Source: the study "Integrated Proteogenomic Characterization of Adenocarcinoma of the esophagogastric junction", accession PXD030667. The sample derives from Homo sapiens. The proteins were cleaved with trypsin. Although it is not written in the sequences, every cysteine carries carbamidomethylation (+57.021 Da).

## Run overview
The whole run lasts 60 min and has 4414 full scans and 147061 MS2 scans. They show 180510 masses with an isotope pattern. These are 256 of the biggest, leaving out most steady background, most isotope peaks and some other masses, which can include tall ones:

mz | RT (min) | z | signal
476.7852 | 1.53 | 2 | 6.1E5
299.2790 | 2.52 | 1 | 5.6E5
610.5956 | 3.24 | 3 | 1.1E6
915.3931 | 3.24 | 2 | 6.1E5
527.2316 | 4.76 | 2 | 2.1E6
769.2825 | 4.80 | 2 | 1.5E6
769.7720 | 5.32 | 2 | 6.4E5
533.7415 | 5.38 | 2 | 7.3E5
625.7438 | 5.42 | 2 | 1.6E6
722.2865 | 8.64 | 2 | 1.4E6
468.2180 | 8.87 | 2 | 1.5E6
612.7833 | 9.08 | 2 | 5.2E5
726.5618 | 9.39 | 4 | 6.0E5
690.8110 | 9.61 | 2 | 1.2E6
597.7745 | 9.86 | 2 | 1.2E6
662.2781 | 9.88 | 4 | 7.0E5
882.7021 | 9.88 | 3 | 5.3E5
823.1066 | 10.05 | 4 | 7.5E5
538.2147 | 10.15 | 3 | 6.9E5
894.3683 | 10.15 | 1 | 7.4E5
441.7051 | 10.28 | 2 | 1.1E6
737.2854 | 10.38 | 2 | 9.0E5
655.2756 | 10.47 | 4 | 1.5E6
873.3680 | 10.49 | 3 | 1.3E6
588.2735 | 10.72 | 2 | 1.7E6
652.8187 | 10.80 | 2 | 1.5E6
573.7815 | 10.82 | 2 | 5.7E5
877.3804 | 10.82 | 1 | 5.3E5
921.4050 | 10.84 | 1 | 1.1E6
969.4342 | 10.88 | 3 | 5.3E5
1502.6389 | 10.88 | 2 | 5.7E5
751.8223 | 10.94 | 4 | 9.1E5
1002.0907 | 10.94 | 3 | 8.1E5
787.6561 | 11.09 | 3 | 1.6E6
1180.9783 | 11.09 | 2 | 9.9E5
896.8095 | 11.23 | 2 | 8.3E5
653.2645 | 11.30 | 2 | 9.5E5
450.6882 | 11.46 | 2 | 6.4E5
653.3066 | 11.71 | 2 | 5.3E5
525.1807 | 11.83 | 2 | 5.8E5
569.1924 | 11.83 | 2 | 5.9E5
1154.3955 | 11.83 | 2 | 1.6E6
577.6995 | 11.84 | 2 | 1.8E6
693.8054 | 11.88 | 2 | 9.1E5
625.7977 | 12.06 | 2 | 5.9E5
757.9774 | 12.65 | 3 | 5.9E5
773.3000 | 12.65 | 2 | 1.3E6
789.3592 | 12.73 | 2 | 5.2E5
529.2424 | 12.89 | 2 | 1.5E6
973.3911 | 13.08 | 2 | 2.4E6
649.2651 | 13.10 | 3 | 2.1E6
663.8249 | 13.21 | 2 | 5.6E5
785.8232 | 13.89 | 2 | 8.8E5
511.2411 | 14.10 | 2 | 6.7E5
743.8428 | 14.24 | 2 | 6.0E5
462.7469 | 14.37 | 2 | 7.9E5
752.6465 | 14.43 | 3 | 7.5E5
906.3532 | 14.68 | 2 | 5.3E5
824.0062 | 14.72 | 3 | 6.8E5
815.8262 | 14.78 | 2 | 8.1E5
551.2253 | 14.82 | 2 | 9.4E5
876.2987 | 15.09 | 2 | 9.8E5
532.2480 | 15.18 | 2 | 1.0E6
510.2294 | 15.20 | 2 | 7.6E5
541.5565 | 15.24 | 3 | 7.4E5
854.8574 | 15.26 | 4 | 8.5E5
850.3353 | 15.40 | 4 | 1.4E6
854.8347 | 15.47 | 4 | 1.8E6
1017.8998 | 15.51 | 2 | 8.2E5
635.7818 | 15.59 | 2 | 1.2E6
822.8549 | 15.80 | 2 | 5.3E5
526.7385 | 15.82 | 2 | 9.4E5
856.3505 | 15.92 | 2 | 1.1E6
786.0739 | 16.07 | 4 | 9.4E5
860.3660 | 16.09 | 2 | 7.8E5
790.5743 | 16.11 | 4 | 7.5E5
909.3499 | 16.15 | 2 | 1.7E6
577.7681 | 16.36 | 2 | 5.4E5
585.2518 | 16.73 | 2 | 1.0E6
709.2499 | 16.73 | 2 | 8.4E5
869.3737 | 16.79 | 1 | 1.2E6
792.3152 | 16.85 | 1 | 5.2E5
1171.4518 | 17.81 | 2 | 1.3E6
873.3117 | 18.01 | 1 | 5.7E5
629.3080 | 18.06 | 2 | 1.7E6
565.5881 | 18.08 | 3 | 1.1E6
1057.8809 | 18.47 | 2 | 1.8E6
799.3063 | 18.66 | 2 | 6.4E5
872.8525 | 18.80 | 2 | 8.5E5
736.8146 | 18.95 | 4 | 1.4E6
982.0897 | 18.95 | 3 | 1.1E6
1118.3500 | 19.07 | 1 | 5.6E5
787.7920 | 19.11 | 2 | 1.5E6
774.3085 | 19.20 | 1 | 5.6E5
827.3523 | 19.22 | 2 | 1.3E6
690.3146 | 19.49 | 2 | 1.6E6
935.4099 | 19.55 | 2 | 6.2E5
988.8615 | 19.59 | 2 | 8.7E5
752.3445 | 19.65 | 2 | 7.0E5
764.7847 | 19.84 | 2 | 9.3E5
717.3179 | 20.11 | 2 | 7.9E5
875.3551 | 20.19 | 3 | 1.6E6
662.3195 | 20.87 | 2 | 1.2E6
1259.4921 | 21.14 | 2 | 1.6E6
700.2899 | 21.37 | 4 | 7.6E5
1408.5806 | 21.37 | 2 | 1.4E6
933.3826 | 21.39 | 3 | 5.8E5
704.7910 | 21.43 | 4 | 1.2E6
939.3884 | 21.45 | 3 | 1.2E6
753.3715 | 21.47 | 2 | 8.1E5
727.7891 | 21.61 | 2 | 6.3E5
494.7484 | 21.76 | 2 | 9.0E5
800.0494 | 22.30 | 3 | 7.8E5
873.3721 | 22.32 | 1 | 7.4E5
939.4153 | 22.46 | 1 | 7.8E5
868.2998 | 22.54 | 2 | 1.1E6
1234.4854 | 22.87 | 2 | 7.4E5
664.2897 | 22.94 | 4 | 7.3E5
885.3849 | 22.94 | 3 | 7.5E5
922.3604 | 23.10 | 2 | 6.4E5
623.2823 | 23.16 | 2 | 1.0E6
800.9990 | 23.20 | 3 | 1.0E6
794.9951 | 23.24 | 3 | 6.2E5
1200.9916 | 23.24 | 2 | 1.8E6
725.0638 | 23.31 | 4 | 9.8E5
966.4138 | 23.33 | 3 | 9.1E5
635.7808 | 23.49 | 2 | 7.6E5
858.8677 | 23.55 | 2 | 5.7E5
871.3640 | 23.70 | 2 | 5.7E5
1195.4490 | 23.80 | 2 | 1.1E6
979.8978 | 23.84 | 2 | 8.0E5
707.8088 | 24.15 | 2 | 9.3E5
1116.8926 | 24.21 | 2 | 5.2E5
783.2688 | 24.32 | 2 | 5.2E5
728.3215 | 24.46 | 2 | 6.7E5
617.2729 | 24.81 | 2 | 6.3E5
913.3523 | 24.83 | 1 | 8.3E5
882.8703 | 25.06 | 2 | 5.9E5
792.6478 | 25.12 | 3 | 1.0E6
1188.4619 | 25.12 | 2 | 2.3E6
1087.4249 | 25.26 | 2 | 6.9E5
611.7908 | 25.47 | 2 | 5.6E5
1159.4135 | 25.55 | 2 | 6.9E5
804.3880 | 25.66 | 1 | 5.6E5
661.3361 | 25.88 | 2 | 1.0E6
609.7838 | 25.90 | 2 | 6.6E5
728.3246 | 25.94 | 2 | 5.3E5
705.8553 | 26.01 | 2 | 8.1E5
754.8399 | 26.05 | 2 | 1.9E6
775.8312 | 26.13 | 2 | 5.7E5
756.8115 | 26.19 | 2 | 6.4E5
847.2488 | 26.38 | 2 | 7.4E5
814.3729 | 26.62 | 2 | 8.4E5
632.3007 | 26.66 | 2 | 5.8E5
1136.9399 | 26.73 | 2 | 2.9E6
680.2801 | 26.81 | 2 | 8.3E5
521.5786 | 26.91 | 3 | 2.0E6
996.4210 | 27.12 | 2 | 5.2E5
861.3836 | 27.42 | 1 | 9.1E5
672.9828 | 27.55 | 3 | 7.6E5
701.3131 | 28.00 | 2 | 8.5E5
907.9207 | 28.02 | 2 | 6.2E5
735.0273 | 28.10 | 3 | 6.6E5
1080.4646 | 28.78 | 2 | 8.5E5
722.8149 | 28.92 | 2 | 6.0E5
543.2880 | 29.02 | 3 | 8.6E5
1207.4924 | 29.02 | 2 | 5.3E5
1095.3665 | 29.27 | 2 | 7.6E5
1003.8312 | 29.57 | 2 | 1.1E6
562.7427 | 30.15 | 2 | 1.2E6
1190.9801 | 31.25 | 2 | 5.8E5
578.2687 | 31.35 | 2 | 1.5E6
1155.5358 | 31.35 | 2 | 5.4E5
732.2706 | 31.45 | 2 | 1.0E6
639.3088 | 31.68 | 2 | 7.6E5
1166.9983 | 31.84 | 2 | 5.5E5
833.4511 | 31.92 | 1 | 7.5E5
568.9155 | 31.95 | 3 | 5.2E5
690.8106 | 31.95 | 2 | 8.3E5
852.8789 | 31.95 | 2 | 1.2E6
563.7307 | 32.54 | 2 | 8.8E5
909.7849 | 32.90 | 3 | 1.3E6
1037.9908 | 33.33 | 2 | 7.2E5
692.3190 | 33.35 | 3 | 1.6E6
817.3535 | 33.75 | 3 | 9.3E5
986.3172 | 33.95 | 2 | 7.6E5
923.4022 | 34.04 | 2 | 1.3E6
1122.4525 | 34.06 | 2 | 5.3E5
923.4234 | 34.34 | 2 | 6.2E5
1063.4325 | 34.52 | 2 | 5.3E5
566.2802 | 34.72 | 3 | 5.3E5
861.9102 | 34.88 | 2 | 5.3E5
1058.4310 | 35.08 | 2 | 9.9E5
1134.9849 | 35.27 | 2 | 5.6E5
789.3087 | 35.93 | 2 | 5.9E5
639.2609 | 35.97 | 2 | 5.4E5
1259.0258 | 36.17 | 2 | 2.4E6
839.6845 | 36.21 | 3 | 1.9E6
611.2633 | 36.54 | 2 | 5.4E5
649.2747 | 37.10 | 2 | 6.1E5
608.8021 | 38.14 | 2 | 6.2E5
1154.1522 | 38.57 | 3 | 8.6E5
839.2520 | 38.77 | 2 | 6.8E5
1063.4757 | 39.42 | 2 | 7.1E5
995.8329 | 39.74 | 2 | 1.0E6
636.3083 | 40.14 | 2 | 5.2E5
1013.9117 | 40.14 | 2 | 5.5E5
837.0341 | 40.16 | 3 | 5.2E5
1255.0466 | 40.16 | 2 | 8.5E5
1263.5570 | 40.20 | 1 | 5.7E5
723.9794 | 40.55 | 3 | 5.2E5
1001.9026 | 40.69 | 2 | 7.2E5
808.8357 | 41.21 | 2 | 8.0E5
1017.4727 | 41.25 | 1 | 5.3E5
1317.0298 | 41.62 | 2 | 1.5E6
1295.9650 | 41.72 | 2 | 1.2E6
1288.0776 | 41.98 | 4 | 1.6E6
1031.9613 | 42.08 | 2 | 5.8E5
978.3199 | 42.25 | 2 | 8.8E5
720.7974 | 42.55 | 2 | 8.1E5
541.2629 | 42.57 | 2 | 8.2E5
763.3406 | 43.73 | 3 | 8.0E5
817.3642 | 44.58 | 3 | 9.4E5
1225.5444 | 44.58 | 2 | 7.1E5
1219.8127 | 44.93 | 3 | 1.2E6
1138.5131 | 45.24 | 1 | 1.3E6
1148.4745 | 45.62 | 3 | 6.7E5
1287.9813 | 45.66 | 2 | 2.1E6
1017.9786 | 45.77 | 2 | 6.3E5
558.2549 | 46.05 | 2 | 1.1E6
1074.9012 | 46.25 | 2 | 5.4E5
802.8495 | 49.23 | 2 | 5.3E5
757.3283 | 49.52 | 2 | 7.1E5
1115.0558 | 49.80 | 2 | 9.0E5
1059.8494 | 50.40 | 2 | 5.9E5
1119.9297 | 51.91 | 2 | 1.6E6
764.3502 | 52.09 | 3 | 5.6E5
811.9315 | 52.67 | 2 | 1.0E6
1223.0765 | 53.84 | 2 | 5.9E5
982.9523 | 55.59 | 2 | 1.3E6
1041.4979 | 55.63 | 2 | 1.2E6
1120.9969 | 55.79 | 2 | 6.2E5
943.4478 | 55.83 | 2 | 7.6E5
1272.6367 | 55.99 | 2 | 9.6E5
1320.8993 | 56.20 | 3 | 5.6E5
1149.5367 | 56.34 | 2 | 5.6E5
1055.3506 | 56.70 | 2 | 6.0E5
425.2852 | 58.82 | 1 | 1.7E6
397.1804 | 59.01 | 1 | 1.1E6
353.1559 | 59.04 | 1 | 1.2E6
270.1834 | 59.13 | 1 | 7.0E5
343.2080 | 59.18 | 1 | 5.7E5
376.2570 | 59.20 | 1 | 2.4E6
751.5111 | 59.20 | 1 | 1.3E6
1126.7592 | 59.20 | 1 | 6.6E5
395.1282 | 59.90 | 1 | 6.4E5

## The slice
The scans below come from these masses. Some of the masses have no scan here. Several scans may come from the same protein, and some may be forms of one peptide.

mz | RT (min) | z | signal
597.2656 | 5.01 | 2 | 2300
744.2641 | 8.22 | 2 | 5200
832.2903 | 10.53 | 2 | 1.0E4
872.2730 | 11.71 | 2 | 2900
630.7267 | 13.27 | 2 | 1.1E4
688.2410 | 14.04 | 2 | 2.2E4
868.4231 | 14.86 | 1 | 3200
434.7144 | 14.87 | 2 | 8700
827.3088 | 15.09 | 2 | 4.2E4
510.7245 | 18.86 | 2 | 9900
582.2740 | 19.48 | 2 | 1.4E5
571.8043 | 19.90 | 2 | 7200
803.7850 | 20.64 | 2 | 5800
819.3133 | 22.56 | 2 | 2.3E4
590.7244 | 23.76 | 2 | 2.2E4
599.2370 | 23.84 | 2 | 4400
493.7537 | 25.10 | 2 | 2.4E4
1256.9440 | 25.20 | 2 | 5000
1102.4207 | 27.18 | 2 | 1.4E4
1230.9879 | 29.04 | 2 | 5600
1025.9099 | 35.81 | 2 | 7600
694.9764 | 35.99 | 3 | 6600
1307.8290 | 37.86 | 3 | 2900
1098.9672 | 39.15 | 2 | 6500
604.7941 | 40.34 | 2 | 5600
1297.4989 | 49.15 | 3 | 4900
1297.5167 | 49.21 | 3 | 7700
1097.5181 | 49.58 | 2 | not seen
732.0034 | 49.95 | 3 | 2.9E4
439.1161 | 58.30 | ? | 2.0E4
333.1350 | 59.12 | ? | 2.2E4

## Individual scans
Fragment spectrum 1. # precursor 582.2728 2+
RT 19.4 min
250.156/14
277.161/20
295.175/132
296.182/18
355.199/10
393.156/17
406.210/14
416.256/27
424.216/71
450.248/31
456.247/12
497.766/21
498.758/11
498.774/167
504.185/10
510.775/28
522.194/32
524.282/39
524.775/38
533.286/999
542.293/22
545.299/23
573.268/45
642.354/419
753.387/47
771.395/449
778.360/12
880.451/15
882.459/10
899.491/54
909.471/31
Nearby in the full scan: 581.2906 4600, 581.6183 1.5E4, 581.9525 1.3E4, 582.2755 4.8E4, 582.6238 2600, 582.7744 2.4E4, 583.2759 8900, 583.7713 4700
Candidate sequences: no peptide assigned

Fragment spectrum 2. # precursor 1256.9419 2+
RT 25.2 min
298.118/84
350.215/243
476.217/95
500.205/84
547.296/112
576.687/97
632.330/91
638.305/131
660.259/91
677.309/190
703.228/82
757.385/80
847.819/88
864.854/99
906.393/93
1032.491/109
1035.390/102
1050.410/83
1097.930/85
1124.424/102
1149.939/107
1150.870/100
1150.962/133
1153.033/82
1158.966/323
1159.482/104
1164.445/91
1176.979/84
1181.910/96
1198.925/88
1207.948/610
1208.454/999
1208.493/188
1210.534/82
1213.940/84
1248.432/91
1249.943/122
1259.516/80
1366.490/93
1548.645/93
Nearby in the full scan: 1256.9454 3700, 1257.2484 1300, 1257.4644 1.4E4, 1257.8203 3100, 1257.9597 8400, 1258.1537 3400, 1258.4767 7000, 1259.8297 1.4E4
Candidate sequences:
1. VLHCQFS(ph)DNS(ph)DDEESEGQEK, probable
Ion assignments:
350.215	b3
638.305	b5
677.309	y6
1050.410	y9
1150.870	y18++
1207.948	parent-H3PO4++
1208.454	parent-H3PO4++ iso1
1248.432	parent-NH3++

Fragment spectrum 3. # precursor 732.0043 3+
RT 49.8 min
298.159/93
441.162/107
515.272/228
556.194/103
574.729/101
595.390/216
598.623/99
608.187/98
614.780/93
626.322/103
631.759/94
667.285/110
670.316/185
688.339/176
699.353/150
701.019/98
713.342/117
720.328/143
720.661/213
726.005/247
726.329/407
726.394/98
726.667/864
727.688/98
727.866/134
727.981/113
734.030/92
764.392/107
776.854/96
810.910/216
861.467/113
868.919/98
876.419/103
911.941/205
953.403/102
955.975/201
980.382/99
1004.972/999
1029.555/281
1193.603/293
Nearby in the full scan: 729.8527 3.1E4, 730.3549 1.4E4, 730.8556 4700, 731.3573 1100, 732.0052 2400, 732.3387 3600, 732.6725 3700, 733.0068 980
Candidate sequences:
1. GQGESDPLDHEPAVS(ph)PLLPR, probable
Ion assignments:
515.272	y9++
556.194	b6-H2O
574.729	b11-NH3++
595.390	y5
631.759	b12++
667.285	b13++
670.316	y18+++
699.353	parent-H3PO4+++
726.005	parent-H2O+++
726.329	parent-NH3+++
726.667	parent-NH3+++ iso1
810.910	y14++
861.467	y7
911.941	y16++
953.403	b18-NH3++
955.975	y18-H3PO4++
1004.972	y18++
1029.555	y9

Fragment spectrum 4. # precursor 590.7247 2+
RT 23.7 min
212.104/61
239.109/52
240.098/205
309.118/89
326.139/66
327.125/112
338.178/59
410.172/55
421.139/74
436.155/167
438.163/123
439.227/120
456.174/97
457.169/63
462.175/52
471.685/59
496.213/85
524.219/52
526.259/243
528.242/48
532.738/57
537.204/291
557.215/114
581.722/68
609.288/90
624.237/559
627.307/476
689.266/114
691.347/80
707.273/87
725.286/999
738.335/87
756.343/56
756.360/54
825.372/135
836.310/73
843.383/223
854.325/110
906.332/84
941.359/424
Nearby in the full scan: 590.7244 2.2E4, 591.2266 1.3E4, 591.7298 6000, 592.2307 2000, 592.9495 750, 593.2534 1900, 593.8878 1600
Candidate sequences:
1. (pyro)-QQSETSTHS(ph)I, probable
Ion assignments:
212.104	a2
240.098	b2
309.118	b3-H2O
327.125	b3
338.178	y3-H3PO4
436.155	y3
438.163	b4-H2O
439.227	y4-H3PO4
456.174	b4
462.175	y8-H2O++
526.259	y5-H3PO4
537.204	y4
557.215	b5
581.722	parent-H2O++
624.237	y5
627.307	y6-H3PO4
707.273	y6-H2O
725.286	y6
756.360	y7-H3PO4
836.310	y7-H2O
843.383	y8-H3PO4
854.325	y7
941.359	y8

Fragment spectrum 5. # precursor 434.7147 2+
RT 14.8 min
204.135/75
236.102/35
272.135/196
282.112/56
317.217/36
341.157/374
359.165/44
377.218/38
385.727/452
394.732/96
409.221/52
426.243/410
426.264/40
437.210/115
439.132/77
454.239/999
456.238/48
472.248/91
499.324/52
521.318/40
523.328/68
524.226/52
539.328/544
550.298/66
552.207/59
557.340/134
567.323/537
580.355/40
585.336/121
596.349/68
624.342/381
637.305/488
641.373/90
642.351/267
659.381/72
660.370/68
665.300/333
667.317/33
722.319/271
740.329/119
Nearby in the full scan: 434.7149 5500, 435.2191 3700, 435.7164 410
Candidate sequences:
1. RDS(ph)IIGK, secure
Ion assignments:
204.135	y2
272.135	b2
317.217	y3
341.157	b3-H3PO4
385.727	parent-H3PO4++
439.132	b3
454.239	b4-H3PO4
499.324	y5-H3PO4
552.207	b4
567.323	b5-H3PO4
624.342	b6-H3PO4
637.305	a5
665.300	b5
722.319	b6

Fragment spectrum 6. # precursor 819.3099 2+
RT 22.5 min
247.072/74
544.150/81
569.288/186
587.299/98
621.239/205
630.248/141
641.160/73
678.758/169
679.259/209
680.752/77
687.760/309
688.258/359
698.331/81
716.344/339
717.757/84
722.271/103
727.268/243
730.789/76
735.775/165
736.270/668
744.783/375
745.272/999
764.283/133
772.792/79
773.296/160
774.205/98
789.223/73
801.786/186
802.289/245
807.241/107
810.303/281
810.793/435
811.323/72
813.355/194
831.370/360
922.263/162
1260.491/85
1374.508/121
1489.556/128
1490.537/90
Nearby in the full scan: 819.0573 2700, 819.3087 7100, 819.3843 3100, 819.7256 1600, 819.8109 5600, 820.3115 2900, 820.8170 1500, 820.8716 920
Candidate sequences:
1. ESLKEEDES(-h2o)DDDNM, outside chance
2. ESLKEEDESD(-h2o)DDNM, outside chance
3. ESLKEEDESDD(-h2o)DNM, outside chance
These differ only in where the modification sits.
Ion assignments, assuming the first:
247.072	y2-NH3
569.288	b5-H2O
587.299	b5
621.239	b11-H2O++
630.248	b11++
678.758	b12-H2O++
679.259	b12-H2O++ iso1
687.760	b12++
688.258	b12++ iso1
698.331	b6-H2O
716.344	b6
735.775	b13-H2O++
736.270	b13-NH3++
744.783	b13++
789.223	y7-H2O
807.241	y7
810.303	parent-H2O++
810.793	parent-NH3++
813.355	b7-H2O
831.370	b7
922.263	y8
1374.508	b12
1490.537	y13-H2O

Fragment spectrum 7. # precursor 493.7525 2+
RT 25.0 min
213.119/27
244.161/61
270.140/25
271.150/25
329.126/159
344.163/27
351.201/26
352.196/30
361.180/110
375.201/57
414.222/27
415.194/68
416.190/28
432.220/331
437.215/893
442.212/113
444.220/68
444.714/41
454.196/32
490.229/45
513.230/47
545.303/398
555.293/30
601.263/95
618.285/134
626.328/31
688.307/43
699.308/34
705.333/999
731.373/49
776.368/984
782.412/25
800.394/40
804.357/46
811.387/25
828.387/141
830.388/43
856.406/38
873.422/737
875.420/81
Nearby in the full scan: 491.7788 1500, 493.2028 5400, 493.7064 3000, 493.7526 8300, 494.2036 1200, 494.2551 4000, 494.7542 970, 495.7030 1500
Candidate sequences:
1. IPACIAGER, secure
Ion assignments:
329.126	int PAC
361.180	y3
415.194	y4-NH3
432.220	y4
437.215	y8++
442.212	b4
545.303	y5
555.293	b5
626.328	b6
688.307	y6-NH3
705.333	y6
776.368	y7
873.422	y8

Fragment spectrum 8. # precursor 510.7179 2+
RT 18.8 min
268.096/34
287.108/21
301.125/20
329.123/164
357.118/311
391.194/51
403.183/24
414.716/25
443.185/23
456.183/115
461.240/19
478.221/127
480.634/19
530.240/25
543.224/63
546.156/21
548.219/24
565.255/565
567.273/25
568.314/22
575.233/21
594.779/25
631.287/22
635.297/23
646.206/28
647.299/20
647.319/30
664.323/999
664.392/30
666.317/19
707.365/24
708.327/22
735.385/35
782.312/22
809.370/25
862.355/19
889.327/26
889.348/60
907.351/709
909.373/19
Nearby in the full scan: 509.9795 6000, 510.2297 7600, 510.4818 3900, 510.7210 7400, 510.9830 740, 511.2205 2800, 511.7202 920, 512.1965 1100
Candidate sequences:
1. LY(ph)VSSESR, secure
Ion assignments:
329.123	a2
357.118	b2
391.194	y3
403.183	int VSSE
456.183	b3
478.221	y4
543.224	b4
548.219	y5-NH3
565.255	y5
647.299	y6-NH3
664.323	y6
889.348	y7-H2O
907.351	y7

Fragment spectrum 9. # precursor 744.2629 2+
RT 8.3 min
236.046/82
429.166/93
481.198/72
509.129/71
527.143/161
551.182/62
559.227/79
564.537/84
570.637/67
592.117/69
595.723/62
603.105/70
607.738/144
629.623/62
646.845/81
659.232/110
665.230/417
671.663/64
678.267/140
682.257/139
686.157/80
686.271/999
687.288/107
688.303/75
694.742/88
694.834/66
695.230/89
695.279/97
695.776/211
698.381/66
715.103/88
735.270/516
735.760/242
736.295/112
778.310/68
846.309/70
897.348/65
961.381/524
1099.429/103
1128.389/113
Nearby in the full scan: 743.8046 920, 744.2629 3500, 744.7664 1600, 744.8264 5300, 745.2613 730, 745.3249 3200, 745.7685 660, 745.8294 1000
Candidate sequences:
1. SAGGSS(ph)PEGGEDSDR, probable
2. SAGGS(ph)SPEGGEDSDR, outside chance
These differ only in where the modification sits.
Ion assignments, assuming the first:
429.166	b6-H3PO4
481.198	y9++
509.129	b6-H2O
527.143	b6
559.227	y11-H3PO4++
665.230	y13++
678.267	y6
695.279	parent-H3PO4++
735.270	parent-H2O++
735.760	parent-NH3++
846.309	y8-H2O
961.381	y9
1128.389	y10

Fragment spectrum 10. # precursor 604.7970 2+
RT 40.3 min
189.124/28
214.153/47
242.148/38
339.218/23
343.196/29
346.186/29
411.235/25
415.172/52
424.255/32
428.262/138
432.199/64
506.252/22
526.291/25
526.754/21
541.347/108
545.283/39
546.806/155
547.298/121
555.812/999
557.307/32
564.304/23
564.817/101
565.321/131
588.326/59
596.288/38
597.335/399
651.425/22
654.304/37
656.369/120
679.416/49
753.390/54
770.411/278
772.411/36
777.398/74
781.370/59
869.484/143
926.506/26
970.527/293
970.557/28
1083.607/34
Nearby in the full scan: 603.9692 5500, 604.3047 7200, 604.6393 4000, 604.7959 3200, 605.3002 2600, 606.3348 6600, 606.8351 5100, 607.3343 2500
Candidate sequences:
1. RLS(ph)LNLPCR, secure
Ion assignments:
415.172	y3-NH3
432.199	y3
526.754	y8++
545.283	y4
555.812	parent-H3PO4++
596.288	parent-NH3++
679.416	b6-H3PO4
772.411	y6
777.398	b6

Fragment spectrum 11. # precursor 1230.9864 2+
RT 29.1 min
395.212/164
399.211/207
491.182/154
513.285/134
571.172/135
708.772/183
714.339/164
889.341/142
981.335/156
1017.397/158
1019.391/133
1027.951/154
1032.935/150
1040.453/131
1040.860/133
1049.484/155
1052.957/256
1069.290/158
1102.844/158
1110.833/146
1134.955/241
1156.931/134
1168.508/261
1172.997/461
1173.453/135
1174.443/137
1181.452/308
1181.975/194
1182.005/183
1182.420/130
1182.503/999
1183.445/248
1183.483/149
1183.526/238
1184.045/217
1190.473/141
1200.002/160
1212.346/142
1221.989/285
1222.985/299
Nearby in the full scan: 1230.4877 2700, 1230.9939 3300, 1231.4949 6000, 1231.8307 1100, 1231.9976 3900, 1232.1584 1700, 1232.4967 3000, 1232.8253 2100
Candidate sequences: not identified

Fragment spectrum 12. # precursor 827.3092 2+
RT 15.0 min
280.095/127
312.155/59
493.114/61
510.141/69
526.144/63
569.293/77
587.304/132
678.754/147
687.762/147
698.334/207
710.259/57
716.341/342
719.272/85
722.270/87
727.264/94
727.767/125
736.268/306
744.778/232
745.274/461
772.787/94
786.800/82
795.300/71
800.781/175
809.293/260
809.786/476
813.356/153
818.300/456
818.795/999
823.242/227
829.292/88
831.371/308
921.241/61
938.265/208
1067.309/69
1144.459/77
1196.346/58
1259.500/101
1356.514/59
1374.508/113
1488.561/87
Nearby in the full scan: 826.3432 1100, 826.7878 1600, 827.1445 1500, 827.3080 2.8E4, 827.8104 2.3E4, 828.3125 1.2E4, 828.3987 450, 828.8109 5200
Candidate sequences:
1. ESLKEEDES(-h2o)DDDNM(ox), uncertain
2. ESLKEEDESD(-h2o)DDNM(ox), outside chance
3. ESLKEEDE(-h2o)SDDDNM(ox), outside chance
These differ only in where the modification sits.
Ion assignments, assuming the first:
280.095	y2
312.155	b3-H2O
493.114	y4-NH3
510.141	y4
569.293	b5-H2O
587.304	b5
678.754	b12-H2O++
687.762	b12++
698.334	b6-H2O
710.259	y12-H2O++
716.341	b6
719.272	y12++
736.268	b13-NH3++
744.778	b13++
795.300	parent-CH4SO++
813.356	b7-H2O
818.300	parent-H2O++
818.795	parent-NH3++
823.242	y7
831.371	b7
921.241	y8-NH3
938.265	y8
1067.309	y9
1144.459	b10
1196.346	y10
1259.500	b11
1356.514	b12-H2O
1374.508	b12
1488.561	b13

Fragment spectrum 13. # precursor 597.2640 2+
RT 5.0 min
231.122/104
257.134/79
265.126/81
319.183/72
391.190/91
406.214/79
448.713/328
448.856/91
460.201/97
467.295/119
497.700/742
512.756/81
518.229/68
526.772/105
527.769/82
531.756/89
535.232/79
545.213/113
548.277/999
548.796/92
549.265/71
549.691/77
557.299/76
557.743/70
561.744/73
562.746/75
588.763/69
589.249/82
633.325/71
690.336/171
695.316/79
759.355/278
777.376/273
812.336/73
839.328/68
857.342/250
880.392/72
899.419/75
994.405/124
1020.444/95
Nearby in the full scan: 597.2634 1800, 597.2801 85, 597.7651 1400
Candidate sequences:
1. AKHS(ph)GEISER, secure
Ion assignments:
319.183	b3-H2O
391.190	y3
406.214	b4-H3PO4
448.713	y8-H3PO4++
497.700	y8++
512.756	y9-H3PO4++
548.277	parent-H3PO4++
561.744	y9++
588.763	parent-NH3++
633.325	y5
690.336	y6
759.355	y7-H3PO4
839.328	y7-H2O
857.342	y7
994.405	y8

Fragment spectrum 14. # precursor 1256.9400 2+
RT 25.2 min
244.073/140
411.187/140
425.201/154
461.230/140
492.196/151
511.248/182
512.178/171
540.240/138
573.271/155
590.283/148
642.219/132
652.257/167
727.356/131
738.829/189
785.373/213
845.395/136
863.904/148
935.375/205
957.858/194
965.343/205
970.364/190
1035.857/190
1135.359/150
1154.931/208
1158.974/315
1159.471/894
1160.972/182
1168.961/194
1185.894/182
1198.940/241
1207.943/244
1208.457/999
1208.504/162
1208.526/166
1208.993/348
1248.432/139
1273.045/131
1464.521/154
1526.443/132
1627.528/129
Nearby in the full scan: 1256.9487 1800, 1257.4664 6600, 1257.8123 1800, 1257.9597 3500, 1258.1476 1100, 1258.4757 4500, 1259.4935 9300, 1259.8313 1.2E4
Candidate sequences:
1. VLHCQFSDNS(ph)DDEES(ph)EGQEK, outside chance
2. VLHCQFS(ph)DNSDDEES(ph)EGQEK, outside chance
3. VLHCQFS(ph)DNS(ph)DDEESEGQEK, outside chance
These differ only in where the modification sits.
Ion assignments, assuming the first:
461.230	y4
590.283	y5
785.373	b6
1207.943	parent-H3PO4++
1248.432	parent-NH3++
1526.443	y12

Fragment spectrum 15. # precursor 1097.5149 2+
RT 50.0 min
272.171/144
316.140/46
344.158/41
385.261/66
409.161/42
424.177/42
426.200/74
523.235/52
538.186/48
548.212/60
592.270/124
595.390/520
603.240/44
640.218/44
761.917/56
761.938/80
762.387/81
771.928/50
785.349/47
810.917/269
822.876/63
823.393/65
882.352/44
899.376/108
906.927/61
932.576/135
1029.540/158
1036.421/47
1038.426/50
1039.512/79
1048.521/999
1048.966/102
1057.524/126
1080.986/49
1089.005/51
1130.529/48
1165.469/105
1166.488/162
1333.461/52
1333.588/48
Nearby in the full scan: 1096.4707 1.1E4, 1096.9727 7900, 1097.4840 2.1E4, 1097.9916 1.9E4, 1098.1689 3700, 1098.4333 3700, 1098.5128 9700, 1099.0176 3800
Same neutral mass as scan 3, at another charge and at about the same time. Recurring here: that scan's y5, y9 and y14++.
Candidate sequences:
1. GQGESDPLDHEPAVS(ph)PLLPR, probable
Ion assignments:
272.171	y2
385.261	y3
592.270	int PLDHE
595.390	y5
761.917	y14-H3PO4++
762.387	y6
810.917	y14++
882.352	b9-NH3
899.376	b9
1029.540	y9
1036.421	b10
1048.521	parent-H3PO4++
1089.005	parent-NH3++
1165.469	b11
1333.588	b13

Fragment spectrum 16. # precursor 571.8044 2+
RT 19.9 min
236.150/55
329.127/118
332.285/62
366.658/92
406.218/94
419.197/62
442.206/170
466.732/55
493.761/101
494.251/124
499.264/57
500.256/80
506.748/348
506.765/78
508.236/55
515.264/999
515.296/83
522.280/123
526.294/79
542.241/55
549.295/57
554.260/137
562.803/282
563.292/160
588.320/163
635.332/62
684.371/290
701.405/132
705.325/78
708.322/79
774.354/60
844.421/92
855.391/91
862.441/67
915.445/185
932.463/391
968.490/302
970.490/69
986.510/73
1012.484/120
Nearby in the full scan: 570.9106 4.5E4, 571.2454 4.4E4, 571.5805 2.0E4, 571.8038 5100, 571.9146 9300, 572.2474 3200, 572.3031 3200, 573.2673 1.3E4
Compared with scan 7, this peptide measures about 156.10 Da heavier. Recurring here: that scan's b4. Moved by the same mass, divided by the ion's charge: scan 7's y4 to 588.320 (y5 here), y5 to 701.405 (y6 here), y7 to 932.463 (y8 here), y8++ to 515.264 (y9++ here).
Candidate sequences:
1. IPACIAGERR, probable
Ion assignments:
329.127	int PAC
442.206	b4
466.732	y8++
499.264	y4-H2O
500.256	y4-NH3
506.748	y9-NH3++
515.264	y9++
562.803	parent-H2O++
563.292	parent-NH3++
588.320	y5
684.371	y6-NH3
701.405	y6
844.421	y7-NH3
915.445	y8-NH3
932.463	y8
968.490	b9
1012.484	y9-NH3

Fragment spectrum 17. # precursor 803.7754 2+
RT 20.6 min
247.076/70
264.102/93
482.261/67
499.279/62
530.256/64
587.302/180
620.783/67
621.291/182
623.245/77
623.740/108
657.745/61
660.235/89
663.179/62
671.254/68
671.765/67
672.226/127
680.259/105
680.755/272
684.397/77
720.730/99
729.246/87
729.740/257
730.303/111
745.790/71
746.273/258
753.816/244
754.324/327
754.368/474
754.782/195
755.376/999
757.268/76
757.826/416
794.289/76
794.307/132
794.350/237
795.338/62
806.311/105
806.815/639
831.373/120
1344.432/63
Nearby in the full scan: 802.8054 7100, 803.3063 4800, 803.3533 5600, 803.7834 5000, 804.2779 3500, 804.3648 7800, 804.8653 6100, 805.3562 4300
Candidate sequences:
1. SLKEEDES(ph)DDDNM, probable
Ion assignments:
247.076	y2-NH3
264.102	y2
587.302	b5
623.245	b11-H3PO4++
623.740	b11-H3PO4++ iso1
672.226	b11++
680.259	b12-H3PO4++
720.730	b12-NH3++
729.246	b12++
754.782	parent-H3PO4++
831.373	b7

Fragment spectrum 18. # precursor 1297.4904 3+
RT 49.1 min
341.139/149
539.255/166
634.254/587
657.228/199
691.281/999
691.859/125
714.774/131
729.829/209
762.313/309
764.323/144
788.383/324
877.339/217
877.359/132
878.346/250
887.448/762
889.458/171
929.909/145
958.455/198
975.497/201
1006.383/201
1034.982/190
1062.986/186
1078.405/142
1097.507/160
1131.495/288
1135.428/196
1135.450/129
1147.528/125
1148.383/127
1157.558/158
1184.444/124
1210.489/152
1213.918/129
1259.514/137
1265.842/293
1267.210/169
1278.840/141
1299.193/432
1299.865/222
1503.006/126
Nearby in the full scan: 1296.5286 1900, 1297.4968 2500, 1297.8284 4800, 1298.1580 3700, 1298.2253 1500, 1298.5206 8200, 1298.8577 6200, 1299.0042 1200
Candidate sequences:
1. IEPPTSYVSDGCADGEESDCLT(ph)EYEEDAGPDCSR, outside chance
2. IEPPTSYVSDGCADGEES(ph)DCLTEYEEDAGPDCSR, outside chance
3. IEPPTSYVS(ph)DGCADGEESDCLTEYEEDAGPDCSR, outside chance
These differ only in where the modification sits.
Ion assignments, assuming the first:
634.254	y5
691.281	y6
762.313	y7
788.383	b7
877.339	y8
887.448	b8
1006.383	y9
1135.428	y10

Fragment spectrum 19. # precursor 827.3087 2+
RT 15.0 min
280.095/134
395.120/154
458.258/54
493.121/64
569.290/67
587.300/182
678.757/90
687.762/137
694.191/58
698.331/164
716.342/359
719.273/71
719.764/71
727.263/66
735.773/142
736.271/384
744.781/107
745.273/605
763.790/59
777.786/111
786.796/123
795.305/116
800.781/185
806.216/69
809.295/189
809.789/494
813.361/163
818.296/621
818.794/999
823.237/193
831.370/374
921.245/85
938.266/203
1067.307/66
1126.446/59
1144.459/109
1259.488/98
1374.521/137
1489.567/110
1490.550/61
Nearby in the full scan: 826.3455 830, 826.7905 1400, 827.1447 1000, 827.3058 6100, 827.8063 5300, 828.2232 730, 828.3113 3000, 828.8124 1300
Candidate sequences:
1. ESLKEEDES(-h2o)DDDNM(ox), favoured
2. ESLKEEDESD(-h2o)DDNM(ox), outside chance
These differ only in where the modification sits.
Ion assignments, assuming the first:
280.095	y2
395.120	y3
458.258	b4
493.121	y4-NH3
569.290	b5-H2O
587.300	b5
678.757	b12-H2O++
687.762	b12++
694.191	y6
698.331	b6-H2O
716.342	b6
719.273	y12++
735.773	b13-H2O++
736.271	b13-NH3++
744.781	b13++
795.305	parent-CH4SO++
806.216	y7-NH3
813.361	b7-H2O
818.296	parent-H2O++
818.794	parent-NH3++
823.237	y7
831.370	b7
921.245	y8-NH3
938.266	y8
1067.307	y9
1126.446	b10-H2O
1144.459	b10
1259.488	b11
1374.521	b12

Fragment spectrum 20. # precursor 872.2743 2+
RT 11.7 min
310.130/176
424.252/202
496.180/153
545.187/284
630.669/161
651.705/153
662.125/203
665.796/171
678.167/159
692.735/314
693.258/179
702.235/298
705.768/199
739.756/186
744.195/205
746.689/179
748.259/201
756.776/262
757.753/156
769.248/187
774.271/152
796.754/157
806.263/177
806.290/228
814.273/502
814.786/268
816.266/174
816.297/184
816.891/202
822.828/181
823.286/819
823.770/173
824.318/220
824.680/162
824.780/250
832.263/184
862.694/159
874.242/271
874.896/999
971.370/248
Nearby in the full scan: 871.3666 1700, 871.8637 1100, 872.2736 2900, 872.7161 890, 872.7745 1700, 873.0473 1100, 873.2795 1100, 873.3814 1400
Candidate sequences:
1. NESS(ph)NAS(ph)EEEACEK, outside chance
2. NES(ph)SNAS(ph)EEEACEK, outside chance
These differ only in where the modification sits.
Ion assignments, assuming the first:
806.263	y13-H2O++
823.286	parent-H3PO4++

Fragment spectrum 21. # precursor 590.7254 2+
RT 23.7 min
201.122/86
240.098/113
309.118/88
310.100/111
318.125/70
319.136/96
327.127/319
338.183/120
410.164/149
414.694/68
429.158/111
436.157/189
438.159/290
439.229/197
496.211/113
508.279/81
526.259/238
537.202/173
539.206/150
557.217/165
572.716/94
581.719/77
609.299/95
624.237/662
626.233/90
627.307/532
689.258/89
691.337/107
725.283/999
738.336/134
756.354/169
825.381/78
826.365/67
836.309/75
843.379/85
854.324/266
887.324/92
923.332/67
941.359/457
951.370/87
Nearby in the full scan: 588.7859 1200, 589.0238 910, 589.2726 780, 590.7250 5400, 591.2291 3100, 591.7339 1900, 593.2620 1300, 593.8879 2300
Same precursor as scan 4 and at about the same time. The peaks in common include that scan's b3, b5, y3, y4, y5, y6, y7 and y8.
Candidate sequences:
1. (pyro)-QQSETSTHS(ph)I, secure
Ion assignments:
201.122	y2-H3PO4
240.098	b2
309.118	b3-H2O
310.100	b3-NH3
327.127	b3
338.183	y3-H3PO4
436.157	y3
438.159	b4-H2O
439.229	y4-H3PO4
526.259	y5-H3PO4
537.202	y4
539.206	b5-H2O
557.217	b5
581.719	parent-H2O++
624.237	y5
626.233	b6-H2O
627.307	y6-H3PO4
725.283	y6
756.354	y7-H3PO4
836.309	y7-H2O
843.379	y8-H3PO4
854.324	y7
941.359	y8
951.370	b9-H3PO4

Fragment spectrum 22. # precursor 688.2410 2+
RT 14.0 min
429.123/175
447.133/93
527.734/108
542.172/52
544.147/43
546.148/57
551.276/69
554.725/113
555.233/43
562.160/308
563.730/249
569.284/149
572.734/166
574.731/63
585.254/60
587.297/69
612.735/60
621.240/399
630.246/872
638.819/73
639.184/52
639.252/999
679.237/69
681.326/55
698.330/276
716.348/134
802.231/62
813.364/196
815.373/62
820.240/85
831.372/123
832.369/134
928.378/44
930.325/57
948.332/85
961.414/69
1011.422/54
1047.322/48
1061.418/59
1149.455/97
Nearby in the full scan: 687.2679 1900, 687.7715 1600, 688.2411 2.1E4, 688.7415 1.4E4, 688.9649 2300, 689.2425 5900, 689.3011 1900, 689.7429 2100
Candidate sequences:
1. ESLKEEDES(ph)DD, secure
Ion assignments:
447.133	y4-H3PO4
562.160	y5-H3PO4
569.284	b5-H2O
572.734	b10-H3PO4++
574.731	y10-H3PO4++
587.297	b5
639.252	parent-H3PO4++
679.237	parent-H2O++
698.330	b6-H2O
716.348	b6
813.364	b7-H2O
820.240	y7-H3PO4
831.372	b7
948.332	y8-H3PO4
1061.418	y9-H3PO4

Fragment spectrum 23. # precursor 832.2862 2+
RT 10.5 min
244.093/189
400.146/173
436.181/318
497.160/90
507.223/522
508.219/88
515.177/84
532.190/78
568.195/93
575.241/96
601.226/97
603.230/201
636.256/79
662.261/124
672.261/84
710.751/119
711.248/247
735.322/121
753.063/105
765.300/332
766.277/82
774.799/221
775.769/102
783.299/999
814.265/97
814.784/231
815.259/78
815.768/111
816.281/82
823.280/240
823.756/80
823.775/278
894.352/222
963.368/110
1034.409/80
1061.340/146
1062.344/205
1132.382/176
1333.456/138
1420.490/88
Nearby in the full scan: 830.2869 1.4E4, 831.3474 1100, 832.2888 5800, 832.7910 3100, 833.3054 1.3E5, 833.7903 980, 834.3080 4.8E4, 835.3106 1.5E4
Candidate sequences:
1. NESSNAS(ph)EEEACEK, secure
Ion assignments:
244.093	b2
400.146	b4-H2O
436.181	y3
507.223	y4
515.177	b5-NH3
532.190	b5
575.241	a6
603.230	b6
636.256	y5
672.261	b7-H3PO4
710.751	y12++
765.300	y6
766.277	y13-H2O++
783.299	parent-H3PO4++
823.280	parent-H2O++
823.775	parent-NH3++
894.352	y7
963.368	y8-H3PO4
1034.409	y9-H3PO4
1061.340	y8
1132.382	y9
1333.456	y11
1420.490	y12

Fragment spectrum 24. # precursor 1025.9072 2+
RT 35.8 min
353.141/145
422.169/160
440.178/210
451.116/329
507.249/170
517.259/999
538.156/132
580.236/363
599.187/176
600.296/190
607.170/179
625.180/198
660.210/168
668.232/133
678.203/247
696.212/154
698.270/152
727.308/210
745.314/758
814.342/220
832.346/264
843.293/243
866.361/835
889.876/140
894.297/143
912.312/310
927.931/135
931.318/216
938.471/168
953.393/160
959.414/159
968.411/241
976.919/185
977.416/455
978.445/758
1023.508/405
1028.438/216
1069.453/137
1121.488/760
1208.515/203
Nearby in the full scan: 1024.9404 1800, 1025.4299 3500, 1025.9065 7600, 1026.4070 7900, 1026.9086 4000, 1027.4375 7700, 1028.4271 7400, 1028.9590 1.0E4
Candidate sequences: unknown

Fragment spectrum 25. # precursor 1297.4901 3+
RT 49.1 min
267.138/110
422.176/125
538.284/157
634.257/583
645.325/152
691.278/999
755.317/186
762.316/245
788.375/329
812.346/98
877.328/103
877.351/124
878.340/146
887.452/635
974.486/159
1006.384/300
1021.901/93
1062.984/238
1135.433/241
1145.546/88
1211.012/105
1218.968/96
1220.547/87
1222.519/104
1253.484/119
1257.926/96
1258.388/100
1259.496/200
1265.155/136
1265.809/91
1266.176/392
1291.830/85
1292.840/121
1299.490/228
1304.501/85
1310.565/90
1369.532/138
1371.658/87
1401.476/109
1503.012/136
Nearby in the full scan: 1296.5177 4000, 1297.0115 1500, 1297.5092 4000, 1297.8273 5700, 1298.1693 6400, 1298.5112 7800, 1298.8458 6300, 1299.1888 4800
Candidate sequences:
1. IEPPTSYVSDGCADGEESDCLT(ph)EYEEDAGPDCSR, uncertain
2. IEPPTSYVSDGCADGEES(ph)DCLTEYEEDAGPDCSR, outside chance
These differ only in where the modification sits.
Ion assignments, assuming the first:
422.176	y3
538.284	b5
634.257	y5
645.325	int PPTSYV
691.278	y6
762.316	y7
788.375	b7
812.346	y14-H3PO4++
877.351	y8
887.452	b8
974.486	b9
1006.384	y9
1135.433	y10
1291.830	parent-NH3+++
1401.476	y24++

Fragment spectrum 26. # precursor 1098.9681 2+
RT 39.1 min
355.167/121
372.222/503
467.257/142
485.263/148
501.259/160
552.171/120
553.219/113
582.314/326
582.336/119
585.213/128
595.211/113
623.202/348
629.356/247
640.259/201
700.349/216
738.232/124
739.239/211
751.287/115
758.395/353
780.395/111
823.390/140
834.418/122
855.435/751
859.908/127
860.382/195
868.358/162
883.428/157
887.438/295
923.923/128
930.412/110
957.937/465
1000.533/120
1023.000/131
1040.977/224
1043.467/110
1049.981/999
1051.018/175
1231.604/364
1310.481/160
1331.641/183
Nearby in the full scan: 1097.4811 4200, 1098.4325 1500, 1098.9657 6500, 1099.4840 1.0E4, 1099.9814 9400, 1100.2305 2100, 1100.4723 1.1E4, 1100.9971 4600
Candidate sequences:
1. SPS(ph)EAADEVCALEEKEPQK, probable
2. S(ph)PSEAADEVCALEEKEPQK, outside chance
These differ only in where the modification sits.
Ion assignments, assuming the first:
372.222	y3
501.259	y4
552.171	b5
595.211	a6
623.202	b6
629.356	y5
640.259	b7-H3PO4
738.232	b7
758.395	y6
823.390	y14++
868.358	b9-H3PO4
887.438	y7
957.937	y17-H3PO4++
1000.533	y8
1049.981	parent-H3PO4++
1231.604	y10
1310.481	b12

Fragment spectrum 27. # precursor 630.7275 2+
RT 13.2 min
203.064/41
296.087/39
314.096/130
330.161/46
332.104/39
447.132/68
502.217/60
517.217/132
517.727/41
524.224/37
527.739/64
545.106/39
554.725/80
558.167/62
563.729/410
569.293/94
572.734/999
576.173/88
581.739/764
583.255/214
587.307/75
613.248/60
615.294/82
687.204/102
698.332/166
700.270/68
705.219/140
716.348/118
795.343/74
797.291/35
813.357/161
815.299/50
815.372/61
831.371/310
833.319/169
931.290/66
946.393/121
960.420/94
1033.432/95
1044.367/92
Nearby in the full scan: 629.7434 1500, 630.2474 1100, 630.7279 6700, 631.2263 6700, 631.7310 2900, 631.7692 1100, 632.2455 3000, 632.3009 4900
Relative to scan 22, the neutral mass is about 115.03 Da lighter. Shared peaks include that scan's b5, b6 and b7.
Candidate sequences:
1. ESLKEEDES(ph)D, secure
Ion assignments:
203.064	y2-H3PO4
330.161	b3
332.104	y3-H3PO4
447.132	y4-H3PO4
517.217	y9-H3PO4++
545.106	y4
569.293	b5-H2O
576.173	y5-H3PO4
581.739	parent-H3PO4++
587.307	b5
698.332	b6-H2O
705.219	y6-H3PO4
716.348	b6
813.357	b7-H2O
831.371	b7
833.319	y7-H3PO4
931.290	y7
946.393	y8-H3PO4
960.420	b8
1033.432	y9-H3PO4
1044.367	y8

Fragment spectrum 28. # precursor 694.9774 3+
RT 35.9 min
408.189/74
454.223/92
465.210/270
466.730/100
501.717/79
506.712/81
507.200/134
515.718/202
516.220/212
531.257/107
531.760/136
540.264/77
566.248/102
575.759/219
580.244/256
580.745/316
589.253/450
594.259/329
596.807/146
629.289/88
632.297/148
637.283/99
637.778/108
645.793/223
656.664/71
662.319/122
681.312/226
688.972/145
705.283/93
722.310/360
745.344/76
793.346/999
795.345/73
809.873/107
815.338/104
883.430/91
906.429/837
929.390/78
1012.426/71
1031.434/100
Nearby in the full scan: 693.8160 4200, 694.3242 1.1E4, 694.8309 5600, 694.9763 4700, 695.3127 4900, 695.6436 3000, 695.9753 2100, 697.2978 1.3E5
Candidate sequences:
1. RKTS(ph)DFNTFLAQEGCTK, favoured
2. RKT(ph)SDFNTFLAQEGCTK, outside chance
These differ only in where the modification sits.
Ion assignments, assuming the first:
408.189	y3
465.210	y4
466.730	b8-H3PO4++
506.712	b8-H2O++
507.200	b8-NH3++
515.718	b8++
516.220	b8++ iso1
540.264	b9-H3PO4++
580.244	b9-H2O++
580.745	b9-H2O++ iso1
589.253	b9++
596.807	b10-H3PO4++
637.283	b10-NH3++
645.793	b10++
662.319	parent-H3PO4+++
681.312	b11++
688.972	parent-H2O+++
705.283	y6-NH3
722.310	y6
745.344	b12++
793.346	y7
815.338	b6
906.429	y8
929.390	b7
1012.426	b8-H2O

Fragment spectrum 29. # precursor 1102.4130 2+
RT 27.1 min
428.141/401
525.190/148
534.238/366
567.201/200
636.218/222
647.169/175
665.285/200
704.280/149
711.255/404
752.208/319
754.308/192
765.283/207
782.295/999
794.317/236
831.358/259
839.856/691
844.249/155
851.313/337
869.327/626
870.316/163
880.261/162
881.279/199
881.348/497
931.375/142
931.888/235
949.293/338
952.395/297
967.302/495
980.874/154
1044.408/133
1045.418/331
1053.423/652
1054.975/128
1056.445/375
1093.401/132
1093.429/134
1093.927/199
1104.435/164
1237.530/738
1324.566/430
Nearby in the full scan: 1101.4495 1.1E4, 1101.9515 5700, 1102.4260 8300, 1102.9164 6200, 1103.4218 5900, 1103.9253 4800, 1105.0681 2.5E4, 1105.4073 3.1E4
Candidate sequences:
1. DEGGS(ph)PEGASPSTASEMEEEK, secure
Ion assignments:
428.141	b5-H3PO4
525.190	b6-H3PO4
534.238	y4
665.285	y5
711.255	b8-H3PO4
752.208	b7
782.295	b9-H3PO4
794.317	y6
831.358	y16-NH3++
839.856	y16++
869.327	b10-H3PO4
880.261	b9
881.348	y7
931.375	y19-H3PO4++
949.293	b10-H2O
952.395	y8
967.302	b10
1053.423	y9
1093.401	parent-H2O++
1237.530	y11
1324.566	y12

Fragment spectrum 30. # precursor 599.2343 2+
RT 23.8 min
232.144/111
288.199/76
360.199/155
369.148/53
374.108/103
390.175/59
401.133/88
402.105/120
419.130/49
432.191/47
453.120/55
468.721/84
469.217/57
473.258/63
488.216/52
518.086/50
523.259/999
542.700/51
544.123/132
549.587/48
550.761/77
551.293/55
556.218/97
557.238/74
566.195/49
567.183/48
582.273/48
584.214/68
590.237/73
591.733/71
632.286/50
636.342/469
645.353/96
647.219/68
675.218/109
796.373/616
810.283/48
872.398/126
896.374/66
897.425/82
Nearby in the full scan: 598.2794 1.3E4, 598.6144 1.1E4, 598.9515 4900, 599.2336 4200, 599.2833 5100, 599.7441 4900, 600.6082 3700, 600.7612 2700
Candidate sequences:
1. Y(ph)GTCIYQGR, secure
Ion assignments:
232.144	y2
360.199	y3
374.108	a3
390.175	y6-NH3++
402.105	b3
432.191	int GTCI
468.721	y8-H2O++
469.217	y8-NH3++
523.259	y4
544.123	b4-H2O
590.237	parent-H2O++
636.342	y5
647.219	a5
675.218	b5
796.373	y6
897.425	y7

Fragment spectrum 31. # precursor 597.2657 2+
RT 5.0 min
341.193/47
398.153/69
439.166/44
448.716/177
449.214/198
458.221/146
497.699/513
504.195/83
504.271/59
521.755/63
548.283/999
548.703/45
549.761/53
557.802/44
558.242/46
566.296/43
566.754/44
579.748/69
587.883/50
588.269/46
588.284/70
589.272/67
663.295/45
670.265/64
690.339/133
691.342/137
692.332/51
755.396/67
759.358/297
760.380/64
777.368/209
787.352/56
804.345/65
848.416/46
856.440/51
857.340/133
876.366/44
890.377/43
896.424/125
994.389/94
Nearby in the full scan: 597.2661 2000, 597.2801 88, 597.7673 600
Same precursor as scan 13 and at about the same time. Recurring here: that scan's y6, y7, y8 and y8++.
Candidate sequences:
1. AKHS(ph)GEISER, secure
Ion assignments:
448.716	y8-H3PO4++
449.214	y8-H3PO4++ iso1
497.699	y8++
504.195	b4
504.271	y4
548.283	parent-H3PO4++
588.269	parent-H2O++
690.339	y6
759.358	y7-H3PO4
857.340	y7
890.377	b8
896.424	y8-H3PO4
994.389	y8

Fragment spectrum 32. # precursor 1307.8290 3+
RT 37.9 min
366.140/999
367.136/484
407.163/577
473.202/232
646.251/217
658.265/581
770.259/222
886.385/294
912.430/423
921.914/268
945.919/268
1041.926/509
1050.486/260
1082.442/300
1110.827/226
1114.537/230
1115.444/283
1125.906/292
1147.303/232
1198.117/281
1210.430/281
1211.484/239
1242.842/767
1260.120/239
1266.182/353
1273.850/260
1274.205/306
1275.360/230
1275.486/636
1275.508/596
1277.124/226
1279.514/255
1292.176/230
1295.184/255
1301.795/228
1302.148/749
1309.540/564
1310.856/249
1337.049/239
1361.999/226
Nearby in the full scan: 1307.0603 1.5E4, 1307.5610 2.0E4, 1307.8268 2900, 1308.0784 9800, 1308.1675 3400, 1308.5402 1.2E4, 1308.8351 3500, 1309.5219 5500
Candidate sequences: unassigned

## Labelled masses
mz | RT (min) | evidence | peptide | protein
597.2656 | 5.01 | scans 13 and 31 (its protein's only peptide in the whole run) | AKHS(ph)GEISER | BANK1 (rests on one peptide)
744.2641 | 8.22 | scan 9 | SAGGSS(ph)PEGGEDSDR (site uncertain) | RANBP3
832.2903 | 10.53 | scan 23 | NESSNAS(ph)EEEACEK | RANBP3
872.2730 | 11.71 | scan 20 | NESS(ph)NAS(ph)EEEACEK (only a guess) | RANBP3, if the peptide is right
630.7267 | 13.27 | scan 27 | ESLKEEDES(ph)D | PSMA3
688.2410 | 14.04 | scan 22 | ESLKEEDES(ph)DD | PSMA3
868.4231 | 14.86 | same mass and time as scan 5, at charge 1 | RDS(ph)IIGK | RASA3
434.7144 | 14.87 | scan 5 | RDS(ph)IIGK | RASA3
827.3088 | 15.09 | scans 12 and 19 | ESLKEEDES(-h2o)DDDNM(ox) (site uncertain) | PSMA3
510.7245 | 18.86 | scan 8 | LY(ph)VSSESR | ABL1
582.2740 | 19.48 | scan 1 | unknown | -
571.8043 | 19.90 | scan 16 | IPACIAGERR | DEFA3 (or a close relative)
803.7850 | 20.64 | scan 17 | SLKEEDES(ph)DDDNM | PSMA3
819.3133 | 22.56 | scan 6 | ESLKEEDES(-h2o)DDDNM (only a guess) | PSMA3, if the peptide is right
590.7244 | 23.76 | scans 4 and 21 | (pyro)-QQSETSTHS(ph)I | RASA3
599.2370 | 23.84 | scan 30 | Y(ph)GTCIYQGR | DEFA3 (or a close relative)
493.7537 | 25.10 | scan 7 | IPACIAGER | DEFA3 (or a close relative)
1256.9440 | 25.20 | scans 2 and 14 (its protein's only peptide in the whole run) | VLHCQFS(ph)DNS(ph)DDEESEGQEK | KIF27 (rests on one peptide)
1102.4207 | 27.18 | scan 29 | DEGGS(ph)PEGASPSTASEMEEEK | PNPLA6
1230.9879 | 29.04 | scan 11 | unknown | -
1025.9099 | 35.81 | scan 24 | unknown | -
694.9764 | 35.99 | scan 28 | RKTS(ph)DFNTFLAQEGCTK (site uncertain) | CHORDC1
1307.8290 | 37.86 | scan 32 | unknown | -
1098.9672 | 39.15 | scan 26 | SPS(ph)EAADEVCALEEKEPQK (site uncertain) | RANBP3
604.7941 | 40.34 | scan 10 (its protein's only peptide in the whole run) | RLS(ph)LNLPCR | GAB3 (rests on one peptide)
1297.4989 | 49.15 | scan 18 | IEPPTSYVSDGCADGEESDCLT(ph)EYEEDAGPDCSR (only a guess) | PNPLA6, if the peptide is right
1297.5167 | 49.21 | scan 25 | IEPPTSYVSDGCADGEESDCLT(ph)EYEEDAGPDCSR (site uncertain) | PNPLA6
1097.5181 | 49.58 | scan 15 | GQGESDPLDHEPAVS(ph)PLLPR | ABL1
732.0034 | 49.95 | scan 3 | GQGESDPLDHEPAVS(ph)PLLPR | ABL1
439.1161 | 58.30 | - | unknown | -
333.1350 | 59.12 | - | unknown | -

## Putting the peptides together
- Scans 3, 8 and 15: 2 peptides of Tyrosine-protein kinase ABL1 (ABL1, P00519). These scans cover residues 184-191 and 555-574 of its 1130 residues.
- Scans 4, 5 and 21: 2 peptides of Ras GTPase-activating protein 3 (RASA3, Q14644). These scans cover residues 88-94 and 825-834 of its 834 residues.
- Scans 7, 16 and 30: 3 peptides of Neutrophil defensin 3 (DEFA3, P59666). These scans cover residues 70-88 of its 94 residues. Each could also come from a close relative.
- Scans 9, 23 and 26: 3 peptides of Ran-binding protein 3 (RANBP3, Q9H6Z4). These scans cover residues 96-110 and 219-251 of its 567 residues. Scan 20 may belong here too.
- Scans 12, 17, 19, 22 and 27: 4 peptides of Proteasome subunit alpha type-3 (PSMA3, P25788). These scans cover residues 242-255 of its 255 residues. Scan 6 may belong here too.
- Scans 25 and 29: 2 peptides of Patatin-like phospholipase domain-containing protein 6 (PNPLA6, Q8IY17). These scans cover residues 1301-1355 of its 1375 residues. Scan 18 may belong here too.